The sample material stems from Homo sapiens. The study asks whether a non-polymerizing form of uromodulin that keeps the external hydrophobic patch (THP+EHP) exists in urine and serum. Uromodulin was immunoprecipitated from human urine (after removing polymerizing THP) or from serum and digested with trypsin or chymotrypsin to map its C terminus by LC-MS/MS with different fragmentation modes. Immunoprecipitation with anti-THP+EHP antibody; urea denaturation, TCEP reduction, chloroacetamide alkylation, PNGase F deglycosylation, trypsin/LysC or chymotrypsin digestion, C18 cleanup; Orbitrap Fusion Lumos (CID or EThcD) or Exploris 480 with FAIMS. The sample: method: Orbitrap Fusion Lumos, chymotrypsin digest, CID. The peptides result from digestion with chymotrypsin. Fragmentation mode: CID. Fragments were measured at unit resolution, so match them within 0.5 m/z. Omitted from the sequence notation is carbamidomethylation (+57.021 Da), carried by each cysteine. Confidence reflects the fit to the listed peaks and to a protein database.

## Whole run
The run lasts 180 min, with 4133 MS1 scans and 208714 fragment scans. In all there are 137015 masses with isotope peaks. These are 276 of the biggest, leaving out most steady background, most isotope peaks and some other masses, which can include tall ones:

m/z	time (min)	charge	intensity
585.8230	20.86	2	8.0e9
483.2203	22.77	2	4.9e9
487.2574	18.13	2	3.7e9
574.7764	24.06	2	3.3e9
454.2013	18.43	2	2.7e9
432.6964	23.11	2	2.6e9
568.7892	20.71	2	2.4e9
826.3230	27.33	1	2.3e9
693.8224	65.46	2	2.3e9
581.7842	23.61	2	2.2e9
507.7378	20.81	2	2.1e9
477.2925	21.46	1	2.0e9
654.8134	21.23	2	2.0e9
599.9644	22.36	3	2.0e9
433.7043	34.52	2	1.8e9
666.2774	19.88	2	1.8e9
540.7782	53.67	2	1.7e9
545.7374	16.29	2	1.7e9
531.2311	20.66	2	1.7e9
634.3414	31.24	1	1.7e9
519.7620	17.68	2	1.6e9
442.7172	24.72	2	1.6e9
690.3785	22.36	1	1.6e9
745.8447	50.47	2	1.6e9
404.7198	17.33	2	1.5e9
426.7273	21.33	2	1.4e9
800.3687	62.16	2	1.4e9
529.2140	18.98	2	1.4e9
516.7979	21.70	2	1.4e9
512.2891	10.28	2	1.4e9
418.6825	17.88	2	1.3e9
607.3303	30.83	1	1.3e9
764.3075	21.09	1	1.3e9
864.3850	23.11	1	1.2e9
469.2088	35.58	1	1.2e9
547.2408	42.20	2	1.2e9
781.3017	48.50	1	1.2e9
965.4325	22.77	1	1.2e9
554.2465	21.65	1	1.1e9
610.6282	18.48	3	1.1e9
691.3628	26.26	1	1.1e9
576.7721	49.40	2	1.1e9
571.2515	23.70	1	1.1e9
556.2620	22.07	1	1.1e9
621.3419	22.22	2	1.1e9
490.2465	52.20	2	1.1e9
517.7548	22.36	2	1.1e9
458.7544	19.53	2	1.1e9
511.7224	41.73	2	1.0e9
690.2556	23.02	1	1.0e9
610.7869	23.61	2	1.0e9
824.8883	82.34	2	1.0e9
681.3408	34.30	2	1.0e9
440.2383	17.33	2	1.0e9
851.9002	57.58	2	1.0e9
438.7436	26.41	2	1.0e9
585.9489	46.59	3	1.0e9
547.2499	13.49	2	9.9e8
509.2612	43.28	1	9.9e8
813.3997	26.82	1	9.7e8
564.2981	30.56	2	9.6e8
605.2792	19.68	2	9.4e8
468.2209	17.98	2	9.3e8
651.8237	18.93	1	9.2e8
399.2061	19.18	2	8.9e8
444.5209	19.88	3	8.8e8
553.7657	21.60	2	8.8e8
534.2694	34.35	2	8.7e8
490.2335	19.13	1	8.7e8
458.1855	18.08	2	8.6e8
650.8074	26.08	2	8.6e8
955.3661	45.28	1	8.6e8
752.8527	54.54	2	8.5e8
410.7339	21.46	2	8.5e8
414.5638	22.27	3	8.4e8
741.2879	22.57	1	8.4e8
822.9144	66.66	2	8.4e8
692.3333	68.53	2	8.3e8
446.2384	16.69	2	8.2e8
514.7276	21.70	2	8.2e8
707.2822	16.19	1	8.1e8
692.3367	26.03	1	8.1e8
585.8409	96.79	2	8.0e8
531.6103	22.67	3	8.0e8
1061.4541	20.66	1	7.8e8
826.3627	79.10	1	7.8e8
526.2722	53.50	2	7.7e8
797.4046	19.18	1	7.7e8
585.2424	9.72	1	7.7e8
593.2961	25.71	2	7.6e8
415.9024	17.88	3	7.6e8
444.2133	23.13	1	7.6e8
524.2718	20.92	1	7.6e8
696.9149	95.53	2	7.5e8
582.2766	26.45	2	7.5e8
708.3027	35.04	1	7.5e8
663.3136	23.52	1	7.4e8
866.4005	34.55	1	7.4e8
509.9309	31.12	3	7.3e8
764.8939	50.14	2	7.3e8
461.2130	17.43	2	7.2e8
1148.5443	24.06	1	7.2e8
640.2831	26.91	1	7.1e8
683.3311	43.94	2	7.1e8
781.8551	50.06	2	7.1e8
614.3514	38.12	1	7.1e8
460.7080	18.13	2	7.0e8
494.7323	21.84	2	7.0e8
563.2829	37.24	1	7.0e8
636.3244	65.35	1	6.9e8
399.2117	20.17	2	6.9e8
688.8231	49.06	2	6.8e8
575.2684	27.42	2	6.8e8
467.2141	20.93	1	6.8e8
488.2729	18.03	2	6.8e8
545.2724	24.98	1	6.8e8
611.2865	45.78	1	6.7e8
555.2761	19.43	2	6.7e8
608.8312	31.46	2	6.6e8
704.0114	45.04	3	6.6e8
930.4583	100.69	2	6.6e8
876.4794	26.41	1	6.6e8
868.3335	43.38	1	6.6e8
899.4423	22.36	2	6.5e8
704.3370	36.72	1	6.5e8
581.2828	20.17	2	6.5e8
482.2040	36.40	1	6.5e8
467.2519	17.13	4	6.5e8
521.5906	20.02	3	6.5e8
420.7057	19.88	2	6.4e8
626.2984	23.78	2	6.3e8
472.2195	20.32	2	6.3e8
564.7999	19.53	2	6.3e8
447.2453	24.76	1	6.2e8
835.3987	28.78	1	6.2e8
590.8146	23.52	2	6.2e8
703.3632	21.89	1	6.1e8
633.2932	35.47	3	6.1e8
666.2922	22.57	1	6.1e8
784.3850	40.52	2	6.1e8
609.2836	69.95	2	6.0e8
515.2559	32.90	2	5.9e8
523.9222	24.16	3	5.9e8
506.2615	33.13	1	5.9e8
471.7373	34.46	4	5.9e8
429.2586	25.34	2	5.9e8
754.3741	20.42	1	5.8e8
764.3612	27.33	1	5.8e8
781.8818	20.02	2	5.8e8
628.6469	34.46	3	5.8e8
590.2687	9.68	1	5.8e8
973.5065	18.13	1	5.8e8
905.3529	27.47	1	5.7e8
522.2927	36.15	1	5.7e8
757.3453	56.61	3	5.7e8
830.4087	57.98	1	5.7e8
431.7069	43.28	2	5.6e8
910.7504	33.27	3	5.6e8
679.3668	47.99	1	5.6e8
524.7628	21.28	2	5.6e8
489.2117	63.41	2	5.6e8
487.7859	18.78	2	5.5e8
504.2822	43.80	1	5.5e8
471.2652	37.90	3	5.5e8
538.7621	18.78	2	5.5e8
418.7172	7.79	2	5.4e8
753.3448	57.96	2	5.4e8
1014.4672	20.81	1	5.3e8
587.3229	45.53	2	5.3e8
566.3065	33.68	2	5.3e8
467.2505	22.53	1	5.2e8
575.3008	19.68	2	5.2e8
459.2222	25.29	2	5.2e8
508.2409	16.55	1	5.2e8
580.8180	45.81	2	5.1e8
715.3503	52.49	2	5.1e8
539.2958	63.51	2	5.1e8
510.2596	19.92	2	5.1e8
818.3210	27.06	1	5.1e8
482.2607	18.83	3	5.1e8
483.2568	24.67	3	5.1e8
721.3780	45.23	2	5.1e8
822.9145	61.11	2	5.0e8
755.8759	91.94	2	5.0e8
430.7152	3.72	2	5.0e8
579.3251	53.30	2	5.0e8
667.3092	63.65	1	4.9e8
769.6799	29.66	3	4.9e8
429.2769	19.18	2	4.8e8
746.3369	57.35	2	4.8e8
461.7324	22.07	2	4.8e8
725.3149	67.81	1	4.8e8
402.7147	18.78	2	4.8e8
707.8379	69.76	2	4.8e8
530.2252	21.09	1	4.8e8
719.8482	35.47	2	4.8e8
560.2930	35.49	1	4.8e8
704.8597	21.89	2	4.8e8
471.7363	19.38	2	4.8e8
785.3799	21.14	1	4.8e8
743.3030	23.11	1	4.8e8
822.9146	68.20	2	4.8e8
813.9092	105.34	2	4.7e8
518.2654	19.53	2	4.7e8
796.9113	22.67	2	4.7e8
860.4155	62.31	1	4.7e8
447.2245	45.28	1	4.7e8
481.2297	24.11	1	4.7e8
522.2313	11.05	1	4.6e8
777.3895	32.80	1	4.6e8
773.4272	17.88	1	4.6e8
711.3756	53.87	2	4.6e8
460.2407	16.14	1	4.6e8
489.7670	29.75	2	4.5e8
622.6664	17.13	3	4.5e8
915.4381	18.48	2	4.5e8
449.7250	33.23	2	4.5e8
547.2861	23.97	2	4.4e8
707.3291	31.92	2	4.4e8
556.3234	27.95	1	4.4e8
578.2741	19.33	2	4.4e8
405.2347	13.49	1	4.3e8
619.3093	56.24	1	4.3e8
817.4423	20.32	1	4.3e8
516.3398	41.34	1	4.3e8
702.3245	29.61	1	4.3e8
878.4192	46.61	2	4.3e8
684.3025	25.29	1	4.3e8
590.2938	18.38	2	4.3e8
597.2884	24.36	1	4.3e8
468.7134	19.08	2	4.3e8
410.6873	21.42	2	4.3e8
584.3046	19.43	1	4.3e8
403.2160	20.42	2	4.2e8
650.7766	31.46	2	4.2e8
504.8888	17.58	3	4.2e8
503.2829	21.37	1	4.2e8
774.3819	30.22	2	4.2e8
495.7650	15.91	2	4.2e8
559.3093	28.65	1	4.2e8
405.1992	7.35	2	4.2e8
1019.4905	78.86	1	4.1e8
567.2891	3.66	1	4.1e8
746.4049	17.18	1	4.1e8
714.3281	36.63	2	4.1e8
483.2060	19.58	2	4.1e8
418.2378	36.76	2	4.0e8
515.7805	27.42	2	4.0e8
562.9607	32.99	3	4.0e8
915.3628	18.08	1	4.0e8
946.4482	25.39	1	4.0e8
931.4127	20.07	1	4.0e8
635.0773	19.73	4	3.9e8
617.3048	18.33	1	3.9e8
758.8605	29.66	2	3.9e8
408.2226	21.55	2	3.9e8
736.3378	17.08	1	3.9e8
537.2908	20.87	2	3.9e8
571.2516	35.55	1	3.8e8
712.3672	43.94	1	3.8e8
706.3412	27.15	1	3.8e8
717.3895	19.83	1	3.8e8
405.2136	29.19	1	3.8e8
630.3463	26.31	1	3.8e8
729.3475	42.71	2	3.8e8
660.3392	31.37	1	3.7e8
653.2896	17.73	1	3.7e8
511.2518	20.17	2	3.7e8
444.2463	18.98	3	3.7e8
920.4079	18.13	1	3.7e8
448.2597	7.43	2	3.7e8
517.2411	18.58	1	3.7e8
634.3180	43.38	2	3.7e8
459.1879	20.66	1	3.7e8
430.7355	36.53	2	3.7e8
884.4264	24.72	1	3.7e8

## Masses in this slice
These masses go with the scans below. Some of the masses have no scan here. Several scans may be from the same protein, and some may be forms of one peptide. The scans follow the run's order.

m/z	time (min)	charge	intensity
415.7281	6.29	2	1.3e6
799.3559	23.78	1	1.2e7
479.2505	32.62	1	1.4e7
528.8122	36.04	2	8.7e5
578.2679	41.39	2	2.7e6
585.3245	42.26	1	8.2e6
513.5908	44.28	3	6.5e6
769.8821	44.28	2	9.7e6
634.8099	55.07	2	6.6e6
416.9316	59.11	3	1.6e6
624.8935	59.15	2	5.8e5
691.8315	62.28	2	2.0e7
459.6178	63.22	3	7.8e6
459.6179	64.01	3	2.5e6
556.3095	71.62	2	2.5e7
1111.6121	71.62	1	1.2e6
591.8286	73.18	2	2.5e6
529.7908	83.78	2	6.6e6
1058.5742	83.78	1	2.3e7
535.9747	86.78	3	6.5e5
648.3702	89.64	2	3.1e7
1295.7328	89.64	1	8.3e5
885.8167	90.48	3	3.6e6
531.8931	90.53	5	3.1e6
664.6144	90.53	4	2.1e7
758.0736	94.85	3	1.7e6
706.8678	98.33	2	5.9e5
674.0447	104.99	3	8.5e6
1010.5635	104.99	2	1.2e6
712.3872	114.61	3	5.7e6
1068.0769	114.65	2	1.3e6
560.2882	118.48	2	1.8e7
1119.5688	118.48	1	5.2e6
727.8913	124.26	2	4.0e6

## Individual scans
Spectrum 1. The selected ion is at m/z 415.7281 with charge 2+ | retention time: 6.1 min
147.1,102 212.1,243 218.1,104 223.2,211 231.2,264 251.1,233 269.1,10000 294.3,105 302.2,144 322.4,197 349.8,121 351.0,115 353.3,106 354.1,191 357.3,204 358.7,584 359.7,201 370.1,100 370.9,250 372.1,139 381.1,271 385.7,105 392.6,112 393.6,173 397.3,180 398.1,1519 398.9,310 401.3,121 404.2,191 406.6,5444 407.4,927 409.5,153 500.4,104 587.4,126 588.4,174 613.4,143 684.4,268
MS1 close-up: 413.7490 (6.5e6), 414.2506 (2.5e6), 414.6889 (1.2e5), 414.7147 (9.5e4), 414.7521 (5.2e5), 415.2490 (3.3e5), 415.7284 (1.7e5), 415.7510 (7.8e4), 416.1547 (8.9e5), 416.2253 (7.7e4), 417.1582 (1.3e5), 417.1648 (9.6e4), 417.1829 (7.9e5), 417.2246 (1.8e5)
Ranked matches:
#1 AGNTRIAQ [0.45]
#2 other [0.55]
Protein: Vasorin (VASN, Q6EMK4), if the peptide is right
Fragment ions: 406.6 precursor-H2O^2

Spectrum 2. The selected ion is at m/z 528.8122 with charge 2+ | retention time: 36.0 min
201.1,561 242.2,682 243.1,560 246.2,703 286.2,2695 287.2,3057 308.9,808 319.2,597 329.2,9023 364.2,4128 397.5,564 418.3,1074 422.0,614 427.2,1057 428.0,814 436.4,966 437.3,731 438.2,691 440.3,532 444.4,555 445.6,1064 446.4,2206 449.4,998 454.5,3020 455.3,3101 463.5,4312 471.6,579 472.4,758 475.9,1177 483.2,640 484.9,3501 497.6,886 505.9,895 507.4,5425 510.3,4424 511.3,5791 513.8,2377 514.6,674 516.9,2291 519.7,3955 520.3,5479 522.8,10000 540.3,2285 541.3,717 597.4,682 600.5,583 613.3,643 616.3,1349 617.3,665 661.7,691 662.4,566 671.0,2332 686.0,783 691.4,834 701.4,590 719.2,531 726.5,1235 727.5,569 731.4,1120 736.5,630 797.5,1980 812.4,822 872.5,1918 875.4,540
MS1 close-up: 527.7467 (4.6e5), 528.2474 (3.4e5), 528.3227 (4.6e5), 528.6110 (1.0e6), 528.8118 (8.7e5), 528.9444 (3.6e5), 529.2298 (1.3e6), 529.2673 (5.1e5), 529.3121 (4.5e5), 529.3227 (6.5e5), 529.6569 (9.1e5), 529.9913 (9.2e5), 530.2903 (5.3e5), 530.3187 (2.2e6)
Ranked matches:
#1 LAGNTRIAQL [0.99]
Protein: Vasorin (VASN, Q6EMK4)
Fragment ions: 463.5 b9^2 or y9-H2O^2, 519.7 precursor-H2O^2, 797.5 b8, 872.5 y8, 726.5 b7, 472.4 y9^2, 613.3 b6, 701.4 y6, 600.5 y5, 727.5 b7+i, 444.4 y4, 440.3 b5-NH3

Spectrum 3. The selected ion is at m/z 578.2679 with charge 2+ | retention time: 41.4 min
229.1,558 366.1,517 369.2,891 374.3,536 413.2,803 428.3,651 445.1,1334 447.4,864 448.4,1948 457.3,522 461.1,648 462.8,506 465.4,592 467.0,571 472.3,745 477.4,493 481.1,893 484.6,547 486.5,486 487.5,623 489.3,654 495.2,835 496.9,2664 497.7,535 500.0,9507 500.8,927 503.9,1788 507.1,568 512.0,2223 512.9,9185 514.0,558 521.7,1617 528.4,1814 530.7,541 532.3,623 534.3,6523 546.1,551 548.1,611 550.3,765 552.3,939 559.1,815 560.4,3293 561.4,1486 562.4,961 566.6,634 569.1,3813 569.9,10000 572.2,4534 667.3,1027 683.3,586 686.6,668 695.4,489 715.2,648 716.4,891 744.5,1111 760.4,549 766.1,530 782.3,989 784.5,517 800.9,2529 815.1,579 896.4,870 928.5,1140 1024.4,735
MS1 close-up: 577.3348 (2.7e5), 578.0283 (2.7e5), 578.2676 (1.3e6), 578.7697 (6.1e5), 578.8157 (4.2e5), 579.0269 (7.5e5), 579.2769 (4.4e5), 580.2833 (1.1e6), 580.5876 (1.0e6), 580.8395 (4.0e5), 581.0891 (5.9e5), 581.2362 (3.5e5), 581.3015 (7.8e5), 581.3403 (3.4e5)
Ranked matches:
#1 HDLDVSDNQL [0.99]
Protein: Vasorin (VASN, Q6EMK4)
Fragment ions: 512.9 b9^2, 569.1 precursor-H2O^2, 667.3 b6, 782.3 b7, 552.3 a5, 481.1 b4, 896.4 b8, 559.1 y5-NH3, 1024.4 b9, 489.3 y4, 374.3 y3, 366.1 b3

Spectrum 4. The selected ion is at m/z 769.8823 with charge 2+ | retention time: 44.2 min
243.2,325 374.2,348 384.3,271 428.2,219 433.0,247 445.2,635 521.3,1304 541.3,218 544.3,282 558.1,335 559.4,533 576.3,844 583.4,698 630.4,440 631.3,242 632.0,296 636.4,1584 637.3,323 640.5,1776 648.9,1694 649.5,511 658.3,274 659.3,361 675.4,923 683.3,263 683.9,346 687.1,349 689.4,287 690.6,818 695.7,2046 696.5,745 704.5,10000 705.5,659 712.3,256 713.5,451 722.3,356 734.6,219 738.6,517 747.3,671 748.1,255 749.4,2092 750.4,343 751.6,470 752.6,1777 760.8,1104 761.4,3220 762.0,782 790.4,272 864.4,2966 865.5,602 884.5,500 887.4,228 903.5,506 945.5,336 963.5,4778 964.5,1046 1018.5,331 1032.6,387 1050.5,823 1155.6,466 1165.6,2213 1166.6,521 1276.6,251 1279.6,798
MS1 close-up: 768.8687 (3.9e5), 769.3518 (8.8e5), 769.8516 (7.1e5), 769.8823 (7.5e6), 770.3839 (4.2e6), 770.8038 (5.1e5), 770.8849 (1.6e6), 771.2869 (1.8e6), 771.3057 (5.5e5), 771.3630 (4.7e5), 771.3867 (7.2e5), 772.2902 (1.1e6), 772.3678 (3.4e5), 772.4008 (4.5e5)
Against scan 3, this peptide measures about 383.23 Da heavier. Recurring here: scan 3's y3. Moved by the same mass: that scan's b3 to 749.4 (b6 here), b4 to 864.4 (b7 here), b6 to 1050.5 (b9 here), b7 to 1165.6 (b10 here), b8 to 1279.6 (b11 here).
Ranked matches:
#1 RNLHDLDVSDNQL [0.99]
Protein: Vasorin (VASN, Q6EMK4)
Fragment ions: 704.5 b12^2, 963.5 b8, 864.4 b7, 1165.6 b10, 749.4 b6, 640.5 b11^2, 636.4 b5, 521.3 b4, 760.8 precursor-H2O^2, 964.5 b8+i, 675.4 y6, 576.3 y5, 1050.5 b9, 1279.6 b11, 865.5 b7+i, 1166.6 b10+i, 903.5 y8, 1155.6 y10, 1032.6 b9-H2O, 374.2 y3, 750.4 b6+i, 945.5 b8-H2O, 1018.5 y9, 637.3 b5+i, 658.3 y6-NH3, 790.4 y7, 384.3 b3

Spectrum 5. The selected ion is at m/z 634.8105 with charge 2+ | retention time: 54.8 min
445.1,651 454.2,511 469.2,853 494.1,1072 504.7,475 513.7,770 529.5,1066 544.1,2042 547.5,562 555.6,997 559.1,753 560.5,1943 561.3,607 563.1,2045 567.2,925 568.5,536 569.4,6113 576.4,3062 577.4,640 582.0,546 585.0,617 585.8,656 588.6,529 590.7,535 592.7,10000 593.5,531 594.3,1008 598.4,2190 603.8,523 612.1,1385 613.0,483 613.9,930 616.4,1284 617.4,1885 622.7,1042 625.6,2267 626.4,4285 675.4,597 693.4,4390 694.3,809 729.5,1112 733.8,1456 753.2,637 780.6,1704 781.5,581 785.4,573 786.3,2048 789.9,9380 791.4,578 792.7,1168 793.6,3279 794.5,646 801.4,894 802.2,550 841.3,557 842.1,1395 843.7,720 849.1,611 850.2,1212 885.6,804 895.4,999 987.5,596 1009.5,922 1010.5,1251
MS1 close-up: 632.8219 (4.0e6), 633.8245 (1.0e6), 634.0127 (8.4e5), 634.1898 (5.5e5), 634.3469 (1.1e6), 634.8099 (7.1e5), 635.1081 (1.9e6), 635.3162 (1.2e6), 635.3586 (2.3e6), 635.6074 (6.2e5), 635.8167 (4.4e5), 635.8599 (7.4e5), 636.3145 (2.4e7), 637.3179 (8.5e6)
Compared with scan 3, the neutral mass is about 113.09 Da heavier. Shifted by that mass: scan 3's b4 to 594.3 (b5 here), b6 to 780.6 (b7 here), b7 to 895.4 (b8 here), b8 to 1009.5 (b9 here).
Ranked matches:
#1 LHDLDVSDNQL [0.99]
Protein: Vasorin (VASN, Q6EMK4)
Fragment ions: 569.4 b10^2 or y10-H2O^2, 693.4 b6, 576.4 y5, 780.6 b7, 594.3 b5, 895.4 b8, 1009.5 b9, 694.3 b6+i, 577.4 y5+i, 781.5 b7+i

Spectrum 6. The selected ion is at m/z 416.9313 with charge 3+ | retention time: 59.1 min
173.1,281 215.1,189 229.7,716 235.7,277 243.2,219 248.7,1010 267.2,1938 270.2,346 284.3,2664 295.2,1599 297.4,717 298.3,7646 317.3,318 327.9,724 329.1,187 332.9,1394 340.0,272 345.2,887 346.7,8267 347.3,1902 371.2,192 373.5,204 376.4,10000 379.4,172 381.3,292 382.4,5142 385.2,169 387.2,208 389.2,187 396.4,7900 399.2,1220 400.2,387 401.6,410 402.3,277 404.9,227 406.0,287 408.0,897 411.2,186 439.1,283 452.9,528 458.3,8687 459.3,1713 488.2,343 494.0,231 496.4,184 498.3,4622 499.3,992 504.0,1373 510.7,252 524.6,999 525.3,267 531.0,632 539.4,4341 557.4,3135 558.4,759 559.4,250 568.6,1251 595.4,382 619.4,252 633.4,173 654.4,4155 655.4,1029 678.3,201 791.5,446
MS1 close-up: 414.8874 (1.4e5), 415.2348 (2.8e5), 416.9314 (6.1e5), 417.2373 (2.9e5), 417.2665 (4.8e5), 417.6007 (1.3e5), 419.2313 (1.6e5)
Ranked matches:
#1 LERVPPVIRGL [0.99]
Protein: Vasorin (VASN, Q6EMK4)
Fragment ions: 376.4 y7^2, 458.3 y4, 346.7 b6^2, 396.4 b7^2, 298.3 b5^2, 498.3 b4, 654.4 y6, 557.4 y5, 459.3 y4+i, 504.0 y9^2, 568.6 y10^2, 399.2 b3, 655.4 y6+i, 499.3 b4+i, 345.2 y3, 558.4 y5+i, 327.9 y6^2, 531.0 b9^2, 452.9 b8^2, 791.5 b7, 400.2 b3+i, 595.4 b5, 381.3 b3-H2O, 243.2 b2

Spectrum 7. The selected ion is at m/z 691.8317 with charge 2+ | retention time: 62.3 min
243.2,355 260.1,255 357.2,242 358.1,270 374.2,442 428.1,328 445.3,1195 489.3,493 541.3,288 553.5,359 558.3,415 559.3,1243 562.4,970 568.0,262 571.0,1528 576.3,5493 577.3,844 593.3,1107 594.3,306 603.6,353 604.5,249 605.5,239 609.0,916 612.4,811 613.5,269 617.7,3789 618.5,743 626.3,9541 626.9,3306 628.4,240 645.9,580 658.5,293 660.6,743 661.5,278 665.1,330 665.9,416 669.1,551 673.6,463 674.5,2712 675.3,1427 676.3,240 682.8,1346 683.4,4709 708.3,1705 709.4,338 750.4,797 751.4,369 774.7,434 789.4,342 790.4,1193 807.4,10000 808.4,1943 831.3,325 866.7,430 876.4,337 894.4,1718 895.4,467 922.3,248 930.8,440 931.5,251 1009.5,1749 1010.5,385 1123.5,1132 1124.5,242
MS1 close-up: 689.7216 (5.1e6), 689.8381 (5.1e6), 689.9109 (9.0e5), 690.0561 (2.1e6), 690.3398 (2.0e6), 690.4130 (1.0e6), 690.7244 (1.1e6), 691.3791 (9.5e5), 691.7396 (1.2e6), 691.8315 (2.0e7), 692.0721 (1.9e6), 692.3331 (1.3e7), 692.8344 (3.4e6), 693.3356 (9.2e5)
Relative to scan 5, this peptide measures about 114.04 Da heavier. Shared peaks include that scan's y5. Moved by the same mass: scan 5's b5 to 708.3 (b6 here), b6 to 807.4 (b7 here), b7 to 894.4 (b8 here), b8 to 1009.5 (b9 here), b9 to 1123.5 (b10 here).
Ranked matches:
#1 NLHDLDVSDNQL [0.99]
Protein: Vasorin (VASN, Q6EMK4)
Fragment ions: 807.4 b7, 626.3 b11^2, 576.3 y5, 808.4 b7+i, 1009.5 b9, 894.4 b8, 708.3 b6, 675.3 y6, 682.8 precursor-H2O^2, 559.3 y5-NH3, 790.4 y7, 1123.5 b10, 593.3 b5, 562.4 b10^2, 577.3 y5+i, 489.3 y4, 895.4 b8+i, 374.2 y3, 558.3 y5-H2O, 1010.5 b9+i, 243.2 y2-NH3, 789.4 b7-H2O, 709.4 b6+i, 876.4 b8-H2O, 594.3 b5+i, 260.1 y2, 357.2 y3-NH3, 1124.5 b10+i, 676.3 y6+i

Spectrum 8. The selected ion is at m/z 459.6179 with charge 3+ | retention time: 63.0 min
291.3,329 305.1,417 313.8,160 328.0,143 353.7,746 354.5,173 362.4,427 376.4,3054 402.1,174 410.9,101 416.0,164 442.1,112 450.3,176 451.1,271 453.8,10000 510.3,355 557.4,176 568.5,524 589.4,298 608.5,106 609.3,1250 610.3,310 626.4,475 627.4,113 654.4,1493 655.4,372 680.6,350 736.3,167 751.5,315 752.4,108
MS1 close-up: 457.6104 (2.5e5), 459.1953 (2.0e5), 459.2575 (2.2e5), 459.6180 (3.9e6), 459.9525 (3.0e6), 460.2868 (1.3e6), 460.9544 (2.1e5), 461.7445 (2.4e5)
Against scan 6, this peptide measures about 128.06 Da heavier. Shared peaks include scan 6's y6, y7^2 and y10^2. Shifted by that mass, divided by the ion's charge: scan 6's b4 to 626.4 (b5 here), b5^2 to 362.4 (b6^2 here).
Ranked matches:
#1 QLERVPPVIRGL [0.90]
Protein: Vasorin (VASN, Q6EMK4)
Fragment ions: 453.8 precursor-H2O^3, 376.4 y7^2, 654.4 y6, 609.3 b5-NH3, 568.5 y10^2, 626.4 b5, 362.4 b6^2, 655.4 y6+i, 510.3 b4-NH3, 751.5 y7, 610.3 b5-NH3+i, 627.4 b5+i, 752.4 y7+i

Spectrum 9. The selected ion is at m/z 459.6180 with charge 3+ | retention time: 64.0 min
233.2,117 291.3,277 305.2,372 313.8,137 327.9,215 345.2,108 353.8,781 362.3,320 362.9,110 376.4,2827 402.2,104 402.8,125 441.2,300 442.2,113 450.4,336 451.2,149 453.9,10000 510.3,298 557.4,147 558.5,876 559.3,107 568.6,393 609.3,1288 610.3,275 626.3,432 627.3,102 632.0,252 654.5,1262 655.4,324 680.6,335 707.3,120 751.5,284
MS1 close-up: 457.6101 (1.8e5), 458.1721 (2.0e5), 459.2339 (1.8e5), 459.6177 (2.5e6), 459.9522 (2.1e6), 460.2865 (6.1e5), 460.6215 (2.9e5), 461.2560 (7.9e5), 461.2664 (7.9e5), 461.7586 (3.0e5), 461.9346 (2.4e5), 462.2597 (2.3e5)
Same precursor as scan 8. Shared peaks include that scan's b5, b6^2, y6, y7, y7^2 and y10^2.
Ranked matches:
#1 QLERVPPVIRGL [0.90]
Protein: Vasorin (VASN, Q6EMK4)
Fragment ions: 453.9 precursor-H2O^3, 376.4 y7^2, 609.3 b5-NH3, 654.5 y6, 626.3 b5, 568.6 y10^2, 655.4 y6+i, 362.3 b6^2, 441.2 y4-NH3, 510.3 b4-NH3, 751.5 y7, 610.3 b5-NH3+i, 327.9 y6^2, 442.2 y4-NH3+i, 627.3 b5+i

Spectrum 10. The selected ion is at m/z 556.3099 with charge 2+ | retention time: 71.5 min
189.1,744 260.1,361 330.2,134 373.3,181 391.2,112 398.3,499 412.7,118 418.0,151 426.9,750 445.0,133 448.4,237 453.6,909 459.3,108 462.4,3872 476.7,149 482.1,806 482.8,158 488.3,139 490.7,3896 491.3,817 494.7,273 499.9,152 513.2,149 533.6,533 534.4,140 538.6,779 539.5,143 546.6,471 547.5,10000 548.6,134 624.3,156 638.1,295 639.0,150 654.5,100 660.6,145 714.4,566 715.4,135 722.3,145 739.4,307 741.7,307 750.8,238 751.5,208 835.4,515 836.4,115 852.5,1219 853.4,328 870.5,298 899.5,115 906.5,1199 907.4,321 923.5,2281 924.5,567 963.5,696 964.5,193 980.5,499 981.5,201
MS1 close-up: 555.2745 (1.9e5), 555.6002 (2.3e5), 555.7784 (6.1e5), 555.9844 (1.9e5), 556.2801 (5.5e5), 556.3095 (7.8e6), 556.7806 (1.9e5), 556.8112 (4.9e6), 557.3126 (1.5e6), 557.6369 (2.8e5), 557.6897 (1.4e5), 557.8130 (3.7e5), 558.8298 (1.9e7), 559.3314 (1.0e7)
Ranked matches:
#1 QLRPEDLAGL [0.99]
Protein: Vasorin (VASN, Q6EMK4)
Fragment ions: 547.5 precursor-H2O^2, 490.7 b9^2, 462.4 b8^2, 923.5 b8, 852.5 b7, 906.5 b8-NH3, 189.1 y2, 963.5 b9-NH3, 924.5 b8+i, 714.4 y7, 835.4 b7-NH3, 398.3 b3, 980.5 b9, 260.1 y3, 907.4 b8-NH3+i, 739.4 b6, 870.5 y8, 981.5 b9+i, 964.5 b9-NH3+i, 373.3 y4, 715.4 y7+i, 836.4 b7-NH3+i

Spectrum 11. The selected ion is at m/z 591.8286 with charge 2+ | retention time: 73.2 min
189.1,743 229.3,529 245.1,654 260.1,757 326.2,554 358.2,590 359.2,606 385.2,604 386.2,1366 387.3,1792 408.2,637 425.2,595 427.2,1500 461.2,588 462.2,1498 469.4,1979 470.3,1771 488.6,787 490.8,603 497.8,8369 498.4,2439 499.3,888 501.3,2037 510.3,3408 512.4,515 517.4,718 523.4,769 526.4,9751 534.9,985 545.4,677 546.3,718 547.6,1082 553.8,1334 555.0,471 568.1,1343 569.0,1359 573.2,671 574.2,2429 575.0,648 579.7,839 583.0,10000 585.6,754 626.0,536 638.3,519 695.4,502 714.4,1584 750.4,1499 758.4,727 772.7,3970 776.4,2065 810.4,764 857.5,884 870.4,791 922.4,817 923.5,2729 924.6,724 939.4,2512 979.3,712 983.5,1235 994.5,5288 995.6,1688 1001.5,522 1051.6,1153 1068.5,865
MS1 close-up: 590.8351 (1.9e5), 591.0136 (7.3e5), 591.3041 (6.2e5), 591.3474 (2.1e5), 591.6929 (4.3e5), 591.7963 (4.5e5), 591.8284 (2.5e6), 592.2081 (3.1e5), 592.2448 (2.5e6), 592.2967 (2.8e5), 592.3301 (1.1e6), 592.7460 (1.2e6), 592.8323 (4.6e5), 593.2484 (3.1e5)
Compared with scan 10, the neutral mass is about 71.04 Da heavier. The peaks in common include that scan's y2, y3, y7 and y8. Moved by the same mass, divided by the ion's charge: that scan's b3 to 469.4 (b4 here), b6 to 810.4 (b7 here), b7 to 923.5 (b8 here), b8 to 994.5 (b9 here), b8^2 to 497.8 (b9^2 here).
Ranked matches:
#1 AQLRPEDLAGL [0.99]
Protein: Vasorin (VASN, Q6EMK4)
Fragment ions: 583.0 precursor-H2O^2, 526.4 b10^2, 497.8 b9^2, 994.5 b9, 923.5 b8, 469.4 b4, 995.6 b9+i, 714.4 y7, 462.2 b8^2, 983.5 y9, 1051.6 b10, 870.4 y8, 810.4 b7, 260.1 y3, 189.1 y2, 924.6 b8+i, 695.4 b6

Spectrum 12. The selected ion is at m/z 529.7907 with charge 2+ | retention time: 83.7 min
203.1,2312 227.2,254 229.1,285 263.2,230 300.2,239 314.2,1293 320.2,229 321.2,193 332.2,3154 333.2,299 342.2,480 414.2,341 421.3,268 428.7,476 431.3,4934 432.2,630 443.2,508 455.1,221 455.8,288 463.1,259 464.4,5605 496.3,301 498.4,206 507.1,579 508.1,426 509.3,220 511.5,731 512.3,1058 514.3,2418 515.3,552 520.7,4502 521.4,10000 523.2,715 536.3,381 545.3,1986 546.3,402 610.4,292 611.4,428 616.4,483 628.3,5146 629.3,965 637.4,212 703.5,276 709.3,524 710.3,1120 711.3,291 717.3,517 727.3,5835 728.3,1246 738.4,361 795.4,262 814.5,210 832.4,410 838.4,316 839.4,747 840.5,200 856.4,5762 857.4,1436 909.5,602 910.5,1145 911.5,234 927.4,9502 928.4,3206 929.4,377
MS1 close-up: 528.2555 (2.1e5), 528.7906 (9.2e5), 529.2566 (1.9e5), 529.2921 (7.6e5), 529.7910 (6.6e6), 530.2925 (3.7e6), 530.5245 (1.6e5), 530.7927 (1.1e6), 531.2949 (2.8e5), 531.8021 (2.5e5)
Ranked matches:
#1 ILDTANVEAL [0.99]
Protein: Vasorin (VASN, Q6EMK4)
Fragment ions: 927.4 b9, 727.3 b7, 856.4 b8, 628.3 b6, 431.3 y4, 520.7 precursor-H2O^2, 928.4 b9+i, 332.2 y3, 514.3 b5, 203.1 y2, 545.3 y5, 857.4 b8+i, 314.2 a3 or y3-H2O, 728.3 b7+i, 910.5 b9-NH3, 710.3 b7-NH3, 629.3 b6+i, 839.4 b8-NH3, 432.2 y4+i, 909.5 b9-H2O, 515.3 b5+i, 709.3 b7-H2O, 717.3 y7, 443.2 b4, 616.4 y6, 342.2 b3, 611.4 b6-NH3, 832.4 y8, 546.3 y5+i, 838.4 b8-H2O, 496.3 b5-H2O, 610.4 b6-H2O, 711.3 b7-NH3+i, 227.2 b2, 911.5 b9-NH3+i, 840.5 b8-NH3+i

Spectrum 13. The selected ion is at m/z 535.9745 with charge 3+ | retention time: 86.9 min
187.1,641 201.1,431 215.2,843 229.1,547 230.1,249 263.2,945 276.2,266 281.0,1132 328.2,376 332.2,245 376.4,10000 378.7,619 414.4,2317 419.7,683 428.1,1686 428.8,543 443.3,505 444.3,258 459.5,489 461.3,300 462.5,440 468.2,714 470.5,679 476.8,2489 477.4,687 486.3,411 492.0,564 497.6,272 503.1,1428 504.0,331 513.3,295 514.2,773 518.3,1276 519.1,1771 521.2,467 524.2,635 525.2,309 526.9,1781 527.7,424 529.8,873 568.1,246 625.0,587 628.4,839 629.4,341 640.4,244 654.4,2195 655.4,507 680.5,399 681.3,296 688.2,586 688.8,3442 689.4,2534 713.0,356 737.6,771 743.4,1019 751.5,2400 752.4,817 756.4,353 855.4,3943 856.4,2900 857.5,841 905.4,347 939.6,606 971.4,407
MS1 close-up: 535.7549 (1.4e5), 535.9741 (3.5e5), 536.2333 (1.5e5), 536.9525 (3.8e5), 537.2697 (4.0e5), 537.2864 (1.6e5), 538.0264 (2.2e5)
Compared with scan 9, the neutral mass is about 229.07 Da heavier. The peaks in common include scan 9's y6, y7 and y7^2. Shifted by that mass, divided by the ion's charge: that scan's b5 to 855.4 (b7 here), b6^2 to 476.8 (b8^2 here).
Ranked matches:
#1 DNQLERVPPVIRGL [0.99]
Protein: Vasorin (VASN, Q6EMK4)
Fragment ions: 376.4 y7^2, 855.4 b7, 688.8 y12^2, 476.8 b8^2, 751.5 y7, 654.4 y6, 428.1 b7^2, 752.4 y7+i, 625.0 y11^2, 655.4 y6+i, 756.4 b6

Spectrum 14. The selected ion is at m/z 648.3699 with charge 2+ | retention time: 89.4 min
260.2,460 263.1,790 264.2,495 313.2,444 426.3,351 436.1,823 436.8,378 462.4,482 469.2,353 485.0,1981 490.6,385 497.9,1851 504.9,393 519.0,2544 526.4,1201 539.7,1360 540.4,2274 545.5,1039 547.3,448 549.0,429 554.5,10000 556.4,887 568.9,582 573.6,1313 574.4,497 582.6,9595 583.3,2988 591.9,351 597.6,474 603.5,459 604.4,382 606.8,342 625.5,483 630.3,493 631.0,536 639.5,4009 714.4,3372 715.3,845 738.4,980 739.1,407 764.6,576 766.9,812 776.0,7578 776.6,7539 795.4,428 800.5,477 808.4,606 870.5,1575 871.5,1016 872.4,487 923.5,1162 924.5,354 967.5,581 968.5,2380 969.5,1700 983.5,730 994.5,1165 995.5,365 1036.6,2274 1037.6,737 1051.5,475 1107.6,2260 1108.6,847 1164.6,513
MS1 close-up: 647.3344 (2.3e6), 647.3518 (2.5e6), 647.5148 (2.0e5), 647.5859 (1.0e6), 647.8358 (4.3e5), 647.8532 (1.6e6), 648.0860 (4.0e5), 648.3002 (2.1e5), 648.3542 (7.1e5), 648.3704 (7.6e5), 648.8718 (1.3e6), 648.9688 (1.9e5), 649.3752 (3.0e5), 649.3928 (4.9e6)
Against scan 11, this peptide measures about 113.08 Da heavier. Shared peaks include scan 11's y3, y7, y8 and y9. Moved by the same mass, divided by the ion's charge: scan 11's b6 to 808.4 (b7 here), b7 to 923.5 (b8 here), b8 to 1036.6 (b9 here), b8^2 to 519.0 (b9^2 here), b9 to 1107.6 (b10 here).
Ranked matches:
#1 IAQLRPEDLAGL [0.99]
Protein: Vasorin (VASN, Q6EMK4)
Fragment ions: 554.5 b10^2 or a5, 639.5 precursor-H2O^2, 714.4 y7, 519.0 b9^2, 1036.6 b9, 1107.6 b10, 870.5 y8, 923.5 b8, 871.5 y8+i, 556.4 y10^2, 1108.6 b10+i, 715.3 y7+i, 1037.6 b9+i, 983.5 y9, 808.4 b7, 260.2 y3, 313.2 b3, 924.5 b8+i, 426.3 b4, 591.9 y11^2

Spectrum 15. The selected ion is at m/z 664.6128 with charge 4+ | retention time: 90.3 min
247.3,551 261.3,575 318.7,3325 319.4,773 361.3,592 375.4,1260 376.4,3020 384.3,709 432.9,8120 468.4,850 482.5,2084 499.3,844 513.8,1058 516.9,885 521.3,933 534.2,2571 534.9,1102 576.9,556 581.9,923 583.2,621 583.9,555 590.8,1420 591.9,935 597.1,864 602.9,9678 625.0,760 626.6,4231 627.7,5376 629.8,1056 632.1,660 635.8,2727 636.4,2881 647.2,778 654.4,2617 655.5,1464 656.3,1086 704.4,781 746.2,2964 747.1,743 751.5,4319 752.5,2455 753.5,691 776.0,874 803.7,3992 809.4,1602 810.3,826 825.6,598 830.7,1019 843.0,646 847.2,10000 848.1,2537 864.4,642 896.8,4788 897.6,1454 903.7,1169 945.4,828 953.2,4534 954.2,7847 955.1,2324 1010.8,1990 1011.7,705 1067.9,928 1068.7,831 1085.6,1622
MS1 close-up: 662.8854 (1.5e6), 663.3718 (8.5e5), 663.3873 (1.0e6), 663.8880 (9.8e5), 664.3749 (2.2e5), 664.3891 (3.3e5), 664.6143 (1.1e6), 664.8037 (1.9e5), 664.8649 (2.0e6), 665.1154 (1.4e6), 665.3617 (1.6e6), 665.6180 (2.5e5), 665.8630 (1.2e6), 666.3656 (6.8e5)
Against scan 13, the neutral mass is about 1049.52 Da heavier. Shared peaks include scan 13's y6, y7, y7^2 and y11^2. Shifted by that mass, divided by the ion's charge: that scan's b7^2 to 953.2 (b16^2 here).
Ranked matches:
#1 RNLHDLDVSDNQLERVPPVIRGL [0.99]
Protein: Vasorin (VASN, Q6EMK4)
Fragment ions: 847.2 y15^2, 602.9 b15^3, 432.9 b7^2, 954.2 y17^2, 896.8 y16^2, 953.2 b16^2, 751.5 y7, 803.7 y14^2, 318.7 b5^2, 376.4 y7^2, 746.2 y13^2, 636.4 b5 or y6-H2O, 635.8 b16^3, 654.4 y6, 752.5 y7+i, 482.5 b8^2, 1010.8 y18^2, 655.5 y6+i, 375.4 b6^2, 903.7 b15^2, 521.3 b4, 1067.9 y19^2, 704.4 b12^2, 625.0 y11^2, 384.3 b3, 864.4 b7, 583.2 b10^2, 825.6 b14^2, 261.3 b4^2

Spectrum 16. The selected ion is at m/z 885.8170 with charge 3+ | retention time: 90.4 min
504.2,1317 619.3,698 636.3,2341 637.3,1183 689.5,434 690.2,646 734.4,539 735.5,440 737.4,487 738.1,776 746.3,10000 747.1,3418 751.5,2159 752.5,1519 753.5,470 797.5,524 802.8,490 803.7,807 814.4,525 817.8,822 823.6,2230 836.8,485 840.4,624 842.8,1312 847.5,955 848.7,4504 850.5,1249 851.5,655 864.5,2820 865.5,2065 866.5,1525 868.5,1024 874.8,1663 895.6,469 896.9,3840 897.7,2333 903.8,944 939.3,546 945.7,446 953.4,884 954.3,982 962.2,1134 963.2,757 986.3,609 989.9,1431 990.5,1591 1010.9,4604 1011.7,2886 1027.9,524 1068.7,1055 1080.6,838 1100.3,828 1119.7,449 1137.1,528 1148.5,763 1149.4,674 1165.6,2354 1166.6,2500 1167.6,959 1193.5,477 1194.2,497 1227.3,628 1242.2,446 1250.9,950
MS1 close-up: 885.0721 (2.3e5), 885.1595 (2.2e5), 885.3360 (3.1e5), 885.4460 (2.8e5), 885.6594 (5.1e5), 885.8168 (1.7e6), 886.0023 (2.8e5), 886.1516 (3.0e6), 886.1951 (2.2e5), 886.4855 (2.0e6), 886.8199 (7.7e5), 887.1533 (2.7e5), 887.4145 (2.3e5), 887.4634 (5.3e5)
The same neutral mass as scan 15, in a different charge state and at about the same time. Recurring here: that scan's b7, b15^2, y7, y13^2, y14^2, y16^2, y17^2 and y18^2.
Ranked matches:
#1 RNLHDLDVSDNQLERVPPVIRGL [0.99]
Protein: Vasorin (VASN, Q6EMK4)
Fragment ions: 746.3 y13^2, 1010.9 y18^2, 896.9 y16^2, 864.5 b7, 1165.6 b10, 636.3 b5, 751.5 y7, 850.5 y8, 637.3 b5+i, 954.3 y17^2, 847.5 b7-NH3 or y15^2, 903.8 b15^2, 803.7 y14^2, 1148.5 b10-NH3, 619.3 b5-NH3, 1149.4 b10-NH3+i, 851.5 y8+i

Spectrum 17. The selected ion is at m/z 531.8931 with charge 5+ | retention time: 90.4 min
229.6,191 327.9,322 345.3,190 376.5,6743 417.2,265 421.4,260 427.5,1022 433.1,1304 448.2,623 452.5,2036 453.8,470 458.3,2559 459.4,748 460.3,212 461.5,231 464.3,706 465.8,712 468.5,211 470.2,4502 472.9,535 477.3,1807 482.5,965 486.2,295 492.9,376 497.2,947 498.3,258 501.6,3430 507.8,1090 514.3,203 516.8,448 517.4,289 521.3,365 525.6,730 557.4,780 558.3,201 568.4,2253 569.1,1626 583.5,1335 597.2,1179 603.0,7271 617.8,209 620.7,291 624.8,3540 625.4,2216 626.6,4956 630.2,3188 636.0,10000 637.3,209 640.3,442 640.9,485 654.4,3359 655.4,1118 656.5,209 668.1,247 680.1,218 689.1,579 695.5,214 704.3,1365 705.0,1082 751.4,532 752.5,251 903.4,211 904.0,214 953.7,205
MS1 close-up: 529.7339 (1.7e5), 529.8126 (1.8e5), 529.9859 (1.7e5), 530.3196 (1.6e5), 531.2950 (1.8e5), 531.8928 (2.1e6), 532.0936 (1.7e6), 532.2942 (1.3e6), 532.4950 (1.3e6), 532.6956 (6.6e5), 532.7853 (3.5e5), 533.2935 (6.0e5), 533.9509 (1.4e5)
Same neutral mass as scan 15, in a different charge state and at about the same time. Shared peaks include scan 15's b12^2, b15^2, b15^3, b16^3, y6, y7, y7^2 and y11^2.
Ranked matches:
#1 RNLHDLDVSDNQLERVPPVIRGL [0.99]
Protein: Vasorin (VASN, Q6EMK4)
Fragment ions: 636.0 b16^3, 603.0 b15^3, 376.5 y7^2, 470.2 b12^3, 624.8 y11^2, 654.4 y6, 458.3 y4, 568.4 y10^2, 704.3 b12^2, 583.5 b10^2, 433.1 b7^2, 655.4 y6+i, 507.8 b13^3, 427.5 b11^3, 482.5 b8^2, 557.4 y5, 459.4 y4+i, 689.1 y12^2, 751.4 y7, 521.3 b4, 752.5 y7+i, 903.4 b15^2, 558.3 y5+i, 345.3 y3

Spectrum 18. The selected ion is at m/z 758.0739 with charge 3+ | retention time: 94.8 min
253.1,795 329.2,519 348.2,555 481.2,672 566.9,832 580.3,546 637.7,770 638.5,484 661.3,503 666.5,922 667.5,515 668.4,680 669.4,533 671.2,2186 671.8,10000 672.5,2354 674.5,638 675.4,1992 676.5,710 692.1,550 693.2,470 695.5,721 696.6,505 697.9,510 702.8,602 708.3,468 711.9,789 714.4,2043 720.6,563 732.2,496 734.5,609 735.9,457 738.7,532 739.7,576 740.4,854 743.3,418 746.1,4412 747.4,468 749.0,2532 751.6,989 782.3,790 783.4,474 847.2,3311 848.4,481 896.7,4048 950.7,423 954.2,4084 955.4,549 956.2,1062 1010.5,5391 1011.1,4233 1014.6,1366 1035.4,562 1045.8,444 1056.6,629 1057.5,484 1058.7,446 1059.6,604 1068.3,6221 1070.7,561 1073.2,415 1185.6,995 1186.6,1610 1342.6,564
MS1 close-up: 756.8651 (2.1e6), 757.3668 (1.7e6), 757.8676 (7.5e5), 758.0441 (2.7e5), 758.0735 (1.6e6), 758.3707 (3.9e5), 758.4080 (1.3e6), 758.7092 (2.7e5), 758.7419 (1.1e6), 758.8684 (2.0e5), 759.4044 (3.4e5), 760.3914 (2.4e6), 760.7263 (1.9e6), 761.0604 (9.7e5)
Relative to scan 15, this peptide measures about 383.22 Da lighter. The peaks in common include that scan's y7, y13^2, y15^2, y16^2, y17^2, y18^2 and y19^2. Moved by the same mass, divided by the ion's charge: that scan's b7 to 481.2 (b4 here), b15^2 to 711.9 (b12^2 here).
Ranked matches:
#1 HDLDVSDNQLERVPPVIRGL [0.99]
Protein: Vasorin (VASN, Q6EMK4)
Fragment ions: 1068.3 y19^2, 1010.5 y18^2, 746.1 y13^2, 954.2 y17^2, 896.7 y16^2, 847.2 y15^2, 751.6 y7, 253.1 b2, 782.3 b7, 711.9 b12^2, 481.2 b4, 734.5 y7-NH3, 348.2 b3-H2O, 580.3 b5, 783.4 b7+i

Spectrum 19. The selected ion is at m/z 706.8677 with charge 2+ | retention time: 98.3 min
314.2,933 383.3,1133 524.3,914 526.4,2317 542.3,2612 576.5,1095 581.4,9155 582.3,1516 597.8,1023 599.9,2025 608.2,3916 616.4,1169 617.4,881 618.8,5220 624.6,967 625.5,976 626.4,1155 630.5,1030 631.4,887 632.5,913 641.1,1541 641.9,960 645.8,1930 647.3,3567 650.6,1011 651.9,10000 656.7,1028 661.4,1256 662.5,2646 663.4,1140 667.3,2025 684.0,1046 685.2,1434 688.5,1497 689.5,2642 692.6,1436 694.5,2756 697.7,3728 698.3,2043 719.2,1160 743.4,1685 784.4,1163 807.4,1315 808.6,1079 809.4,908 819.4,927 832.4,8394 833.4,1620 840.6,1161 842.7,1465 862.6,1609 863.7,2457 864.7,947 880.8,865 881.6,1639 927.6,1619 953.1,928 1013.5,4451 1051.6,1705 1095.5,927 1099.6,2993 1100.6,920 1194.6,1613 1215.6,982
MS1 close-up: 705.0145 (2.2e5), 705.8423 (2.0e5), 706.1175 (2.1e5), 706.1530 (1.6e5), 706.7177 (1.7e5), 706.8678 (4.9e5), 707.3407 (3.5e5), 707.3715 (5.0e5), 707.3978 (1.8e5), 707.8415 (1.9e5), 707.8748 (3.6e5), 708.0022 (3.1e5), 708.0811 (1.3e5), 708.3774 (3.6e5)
Ranked matches:
#1 ALEPGILDTANVEA [0.90]
Protein: Vasorin (VASN, Q6EMK4)
Fragment ions: 581.4 b6, 832.4 y8, 697.7 precursor-H2O^2, 1099.6 y11, 694.5 b7, 833.4 y8+i, 1194.6 b12, 582.3 b6+i, 719.2 y7, 383.3 a4, 314.2 b3, 1095.5 b11, 1100.6 y11+i

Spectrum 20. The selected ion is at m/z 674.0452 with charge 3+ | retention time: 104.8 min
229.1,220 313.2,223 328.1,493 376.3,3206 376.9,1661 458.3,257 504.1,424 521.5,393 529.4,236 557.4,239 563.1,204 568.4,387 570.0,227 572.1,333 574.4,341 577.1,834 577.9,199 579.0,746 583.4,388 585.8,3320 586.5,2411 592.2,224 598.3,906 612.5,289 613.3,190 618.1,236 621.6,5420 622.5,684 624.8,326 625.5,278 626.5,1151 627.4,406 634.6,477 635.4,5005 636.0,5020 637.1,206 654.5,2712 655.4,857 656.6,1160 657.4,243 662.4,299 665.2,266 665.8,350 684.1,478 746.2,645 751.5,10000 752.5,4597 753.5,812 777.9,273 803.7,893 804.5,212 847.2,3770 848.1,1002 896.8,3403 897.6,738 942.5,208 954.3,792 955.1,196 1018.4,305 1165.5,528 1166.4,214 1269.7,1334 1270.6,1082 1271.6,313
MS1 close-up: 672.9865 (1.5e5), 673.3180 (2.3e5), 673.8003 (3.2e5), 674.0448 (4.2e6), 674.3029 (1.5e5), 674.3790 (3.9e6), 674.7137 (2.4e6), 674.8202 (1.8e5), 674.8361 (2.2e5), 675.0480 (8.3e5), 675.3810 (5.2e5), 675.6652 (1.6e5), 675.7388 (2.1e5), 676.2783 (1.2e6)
Compared with scan 18, this peptide measures about 252.09 Da lighter. Recurring here: that scan's y7, y13^2, y15^2, y16^2 and y17^2. Shifted by that mass, divided by the ion's charge: that scan's b4 to 229.1 (b2 here), b12^2 to 585.8 (b10^2 here).
Ranked matches:
#1 LDVSDNQLERVPPVIRGL [0.99]
Protein: Vasorin (VASN, Q6EMK4)
Fragment ions: 751.5 y7, 635.4 b11^2, 752.5 y7+i, 847.2 y15^2, 896.8 y16^2, 585.8 b10^2, 376.3 y7^2, 654.5 y6, 1269.7 b11, 626.5 b11-H2O^2, 1270.6 b11+i, 598.3 y16^3, 803.7 y14^2, 655.4 y6+i, 577.1 b10-H2O^2, 954.3 y17^2, 746.2 y13^2, 684.1 b12^2, 504.1 y9^2, 568.4 y10^2, 458.3 y4, 557.4 y5, 229.1 b2

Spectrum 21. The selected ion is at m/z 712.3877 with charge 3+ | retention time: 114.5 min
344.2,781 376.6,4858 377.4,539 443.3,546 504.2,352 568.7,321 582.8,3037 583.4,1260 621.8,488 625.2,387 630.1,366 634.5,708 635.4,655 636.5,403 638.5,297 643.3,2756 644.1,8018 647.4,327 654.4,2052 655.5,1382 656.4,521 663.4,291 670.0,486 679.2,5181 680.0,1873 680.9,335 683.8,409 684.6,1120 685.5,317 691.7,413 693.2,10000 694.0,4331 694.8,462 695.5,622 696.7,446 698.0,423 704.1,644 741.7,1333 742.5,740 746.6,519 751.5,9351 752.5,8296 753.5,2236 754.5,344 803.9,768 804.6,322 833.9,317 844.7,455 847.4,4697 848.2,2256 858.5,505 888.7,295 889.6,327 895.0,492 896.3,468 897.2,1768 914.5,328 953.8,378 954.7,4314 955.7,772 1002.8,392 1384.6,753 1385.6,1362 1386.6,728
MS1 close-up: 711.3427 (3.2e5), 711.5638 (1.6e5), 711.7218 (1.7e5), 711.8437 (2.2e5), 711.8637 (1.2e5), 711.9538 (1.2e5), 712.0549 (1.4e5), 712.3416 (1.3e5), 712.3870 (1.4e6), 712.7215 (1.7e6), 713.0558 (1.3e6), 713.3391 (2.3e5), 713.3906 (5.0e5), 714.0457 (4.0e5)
Compared with scan 20, the neutral mass is about 115.03 Da heavier. The peaks in common include that scan's y6, y7, y7^2 and y15^2. Moved by the same mass, divided by the ion's charge: scan 20's b2 to 344.2 (b3 here), b10^2 to 643.3 (b11^2 here), b11 to 1384.6 (b12 here), b11^2 to 693.2 (b12^2 here), b12^2 to 741.7 (b13^2 here).
Ranked matches:
#1 DLDVSDNQLERVPPVIRGL [0.99]
Protein: Vasorin (VASN, Q6EMK4)
Fragment ions: 693.2 b12^2, 751.5 y7, 376.6 y7^2, 847.4 y15^2, 643.3 b11^2, 654.4 y6, 741.7 b13^2, 344.2 b3, 1384.6 b12, 443.3 b4, 1002.8 b18^2, 625.2 y11^2

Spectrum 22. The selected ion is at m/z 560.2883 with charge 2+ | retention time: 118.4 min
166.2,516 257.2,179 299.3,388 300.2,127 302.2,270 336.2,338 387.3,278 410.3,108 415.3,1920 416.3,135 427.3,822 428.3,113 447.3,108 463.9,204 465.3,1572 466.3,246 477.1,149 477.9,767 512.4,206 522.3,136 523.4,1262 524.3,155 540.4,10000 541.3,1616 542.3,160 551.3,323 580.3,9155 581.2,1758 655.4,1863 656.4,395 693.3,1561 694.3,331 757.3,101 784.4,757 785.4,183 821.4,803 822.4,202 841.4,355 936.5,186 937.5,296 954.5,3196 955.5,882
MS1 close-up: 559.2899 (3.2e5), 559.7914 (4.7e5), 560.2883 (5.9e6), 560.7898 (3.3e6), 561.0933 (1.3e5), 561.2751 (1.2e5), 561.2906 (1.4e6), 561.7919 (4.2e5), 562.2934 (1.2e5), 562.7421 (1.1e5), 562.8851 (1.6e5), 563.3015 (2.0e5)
Ranked matches:
#1 GLQQLDEGLF [0.99]
Protein: Vasorin (VASN, Q6EMK4)
Fragment ions: 540.4 b5, 580.3 y5, 954.5 b9, 655.4 b6, 581.2 y5+i, 541.3 b5+i, 465.3 y4, 693.3 y6, 523.4 b5-NH3, 955.5 b9+i, 427.3 b4, 821.4 y7, 784.4 b7, 166.2 y1, 656.4 b6+i, 299.3 b3, 841.4 b8, 336.2 y3, 694.3 y6+i, 551.3 precursor-H2O^2, 937.5 b9-NH3, 466.3 y4+i, 512.4 a5, 822.4 y7+i, 936.5 b9-H2O, 785.4 b7+i, 524.3 b5-NH3+i, 522.3 b5-H2O, 428.3 b4+i, 410.3 b4-NH3

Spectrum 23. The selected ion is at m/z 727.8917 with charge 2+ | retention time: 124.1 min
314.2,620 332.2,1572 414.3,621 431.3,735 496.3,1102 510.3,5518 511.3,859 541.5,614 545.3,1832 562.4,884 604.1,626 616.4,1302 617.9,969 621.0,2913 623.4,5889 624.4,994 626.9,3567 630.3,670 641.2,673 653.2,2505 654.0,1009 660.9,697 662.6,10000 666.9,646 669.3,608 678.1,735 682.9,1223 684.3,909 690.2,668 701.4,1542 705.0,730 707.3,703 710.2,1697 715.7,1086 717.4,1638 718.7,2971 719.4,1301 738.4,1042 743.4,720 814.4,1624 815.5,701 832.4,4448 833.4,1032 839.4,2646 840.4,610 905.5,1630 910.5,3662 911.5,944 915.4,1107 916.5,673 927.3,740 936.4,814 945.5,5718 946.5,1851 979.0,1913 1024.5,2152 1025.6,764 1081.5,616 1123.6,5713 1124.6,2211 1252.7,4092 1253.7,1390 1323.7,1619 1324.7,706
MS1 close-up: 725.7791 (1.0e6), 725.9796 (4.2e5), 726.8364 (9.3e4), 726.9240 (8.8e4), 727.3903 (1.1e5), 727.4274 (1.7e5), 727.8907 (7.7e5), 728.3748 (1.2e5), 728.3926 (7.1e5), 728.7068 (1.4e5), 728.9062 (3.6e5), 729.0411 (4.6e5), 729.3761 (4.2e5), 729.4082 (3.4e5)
Compared with scan 12, the neutral mass is about 396.20 Da heavier. Shared peaks include that scan's y3, y4, y5, y6, y7 and y8. Moved by the same mass: scan 12's b2 to 623.4 (b6 here), b3 to 738.4 (b7 here), b4 to 839.4 (b8 here), b5 to 910.5 (b9 here), b6 to 1024.5 (b10 here).
Ranked matches:
#1 LEPGILDTANVEAL [0.99]
Protein: Vasorin (VASN, Q6EMK4)
Fragment ions: 623.4 b6, 945.5 y9, 1123.6 b11, 510.3 b5, 832.4 y8, 1252.7 b12, 910.5 b9, 718.7 precursor-H2O^2, 839.4 b8, 1124.6 b11+i, 1024.5 b10, 946.5 y9+i, 545.3 y5, 717.4 y7, 814.4 y8-H2O, 1323.7 b13, 332.2 y3, 1253.7 b12+i, 616.4 y6, 738.4 b7, 833.4 y8+i, 624.4 b6+i, 911.5 b9+i, 511.3 b5+i, 1025.6 b10+i, 927.3 y9-H2O, 431.3 y4, 414.3 y4-NH3, 314.2 y3-H2O, 840.4 b8+i

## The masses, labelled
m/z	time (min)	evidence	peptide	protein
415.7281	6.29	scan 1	AGNTRIAQ (only a guess)	VASN, if the peptide is right
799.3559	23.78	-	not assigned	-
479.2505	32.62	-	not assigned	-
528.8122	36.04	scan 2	LAGNTRIAQL	VASN
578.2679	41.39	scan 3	HDLDVSDNQL	VASN
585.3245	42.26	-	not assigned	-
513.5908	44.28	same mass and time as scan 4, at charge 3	RNLHDLDVSDNQL	VASN
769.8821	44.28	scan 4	RNLHDLDVSDNQL	VASN
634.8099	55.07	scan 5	LHDLDVSDNQL	VASN
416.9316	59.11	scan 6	LERVPPVIRGL	VASN
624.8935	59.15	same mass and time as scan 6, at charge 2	LERVPPVIRGL	VASN
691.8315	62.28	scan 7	NLHDLDVSDNQL	VASN
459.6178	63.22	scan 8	QLERVPPVIRGL	VASN
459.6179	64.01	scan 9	QLERVPPVIRGL	VASN
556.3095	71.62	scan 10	QLRPEDLAGL	VASN
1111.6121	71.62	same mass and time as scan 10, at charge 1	QLRPEDLAGL	VASN
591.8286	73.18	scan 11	AQLRPEDLAGL	VASN
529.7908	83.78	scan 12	ILDTANVEAL	VASN
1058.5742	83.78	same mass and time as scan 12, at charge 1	ILDTANVEAL	VASN
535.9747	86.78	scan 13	DNQLERVPPVIRGL	VASN
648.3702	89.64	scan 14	IAQLRPEDLAGL	VASN
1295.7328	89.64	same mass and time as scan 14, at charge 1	IAQLRPEDLAGL	VASN
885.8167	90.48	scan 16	RNLHDLDVSDNQLERVPPVIRGL	VASN
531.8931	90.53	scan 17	RNLHDLDVSDNQLERVPPVIRGL	VASN
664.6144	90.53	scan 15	RNLHDLDVSDNQLERVPPVIRGL	VASN
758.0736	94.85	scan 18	HDLDVSDNQLERVPPVIRGL	VASN
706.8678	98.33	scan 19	ALEPGILDTANVEA	VASN
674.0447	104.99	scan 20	LDVSDNQLERVPPVIRGL	VASN
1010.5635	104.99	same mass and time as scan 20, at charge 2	LDVSDNQLERVPPVIRGL	VASN
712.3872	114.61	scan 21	DLDVSDNQLERVPPVIRGL	VASN
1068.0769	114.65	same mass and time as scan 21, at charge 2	DLDVSDNQLERVPPVIRGL	VASN
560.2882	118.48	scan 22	GLQQLDEGLF	VASN
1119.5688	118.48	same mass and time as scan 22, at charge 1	GLQQLDEGLF	VASN
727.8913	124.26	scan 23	LEPGILDTANVEAL	VASN

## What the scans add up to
- Scans 2, 3, 4, 5, 6, 7, 8, 9, 10, 11, 12, 13, 14, 15, 16, 17, 18, 19, 20, 21, 22 and 23: 19 peptides of Vasorin (VASN, Q6EMK4). These scans cover residues 183-197, 203-212, 216-238 and 246-263 of its 673 residues. Scan 1 may belong here too.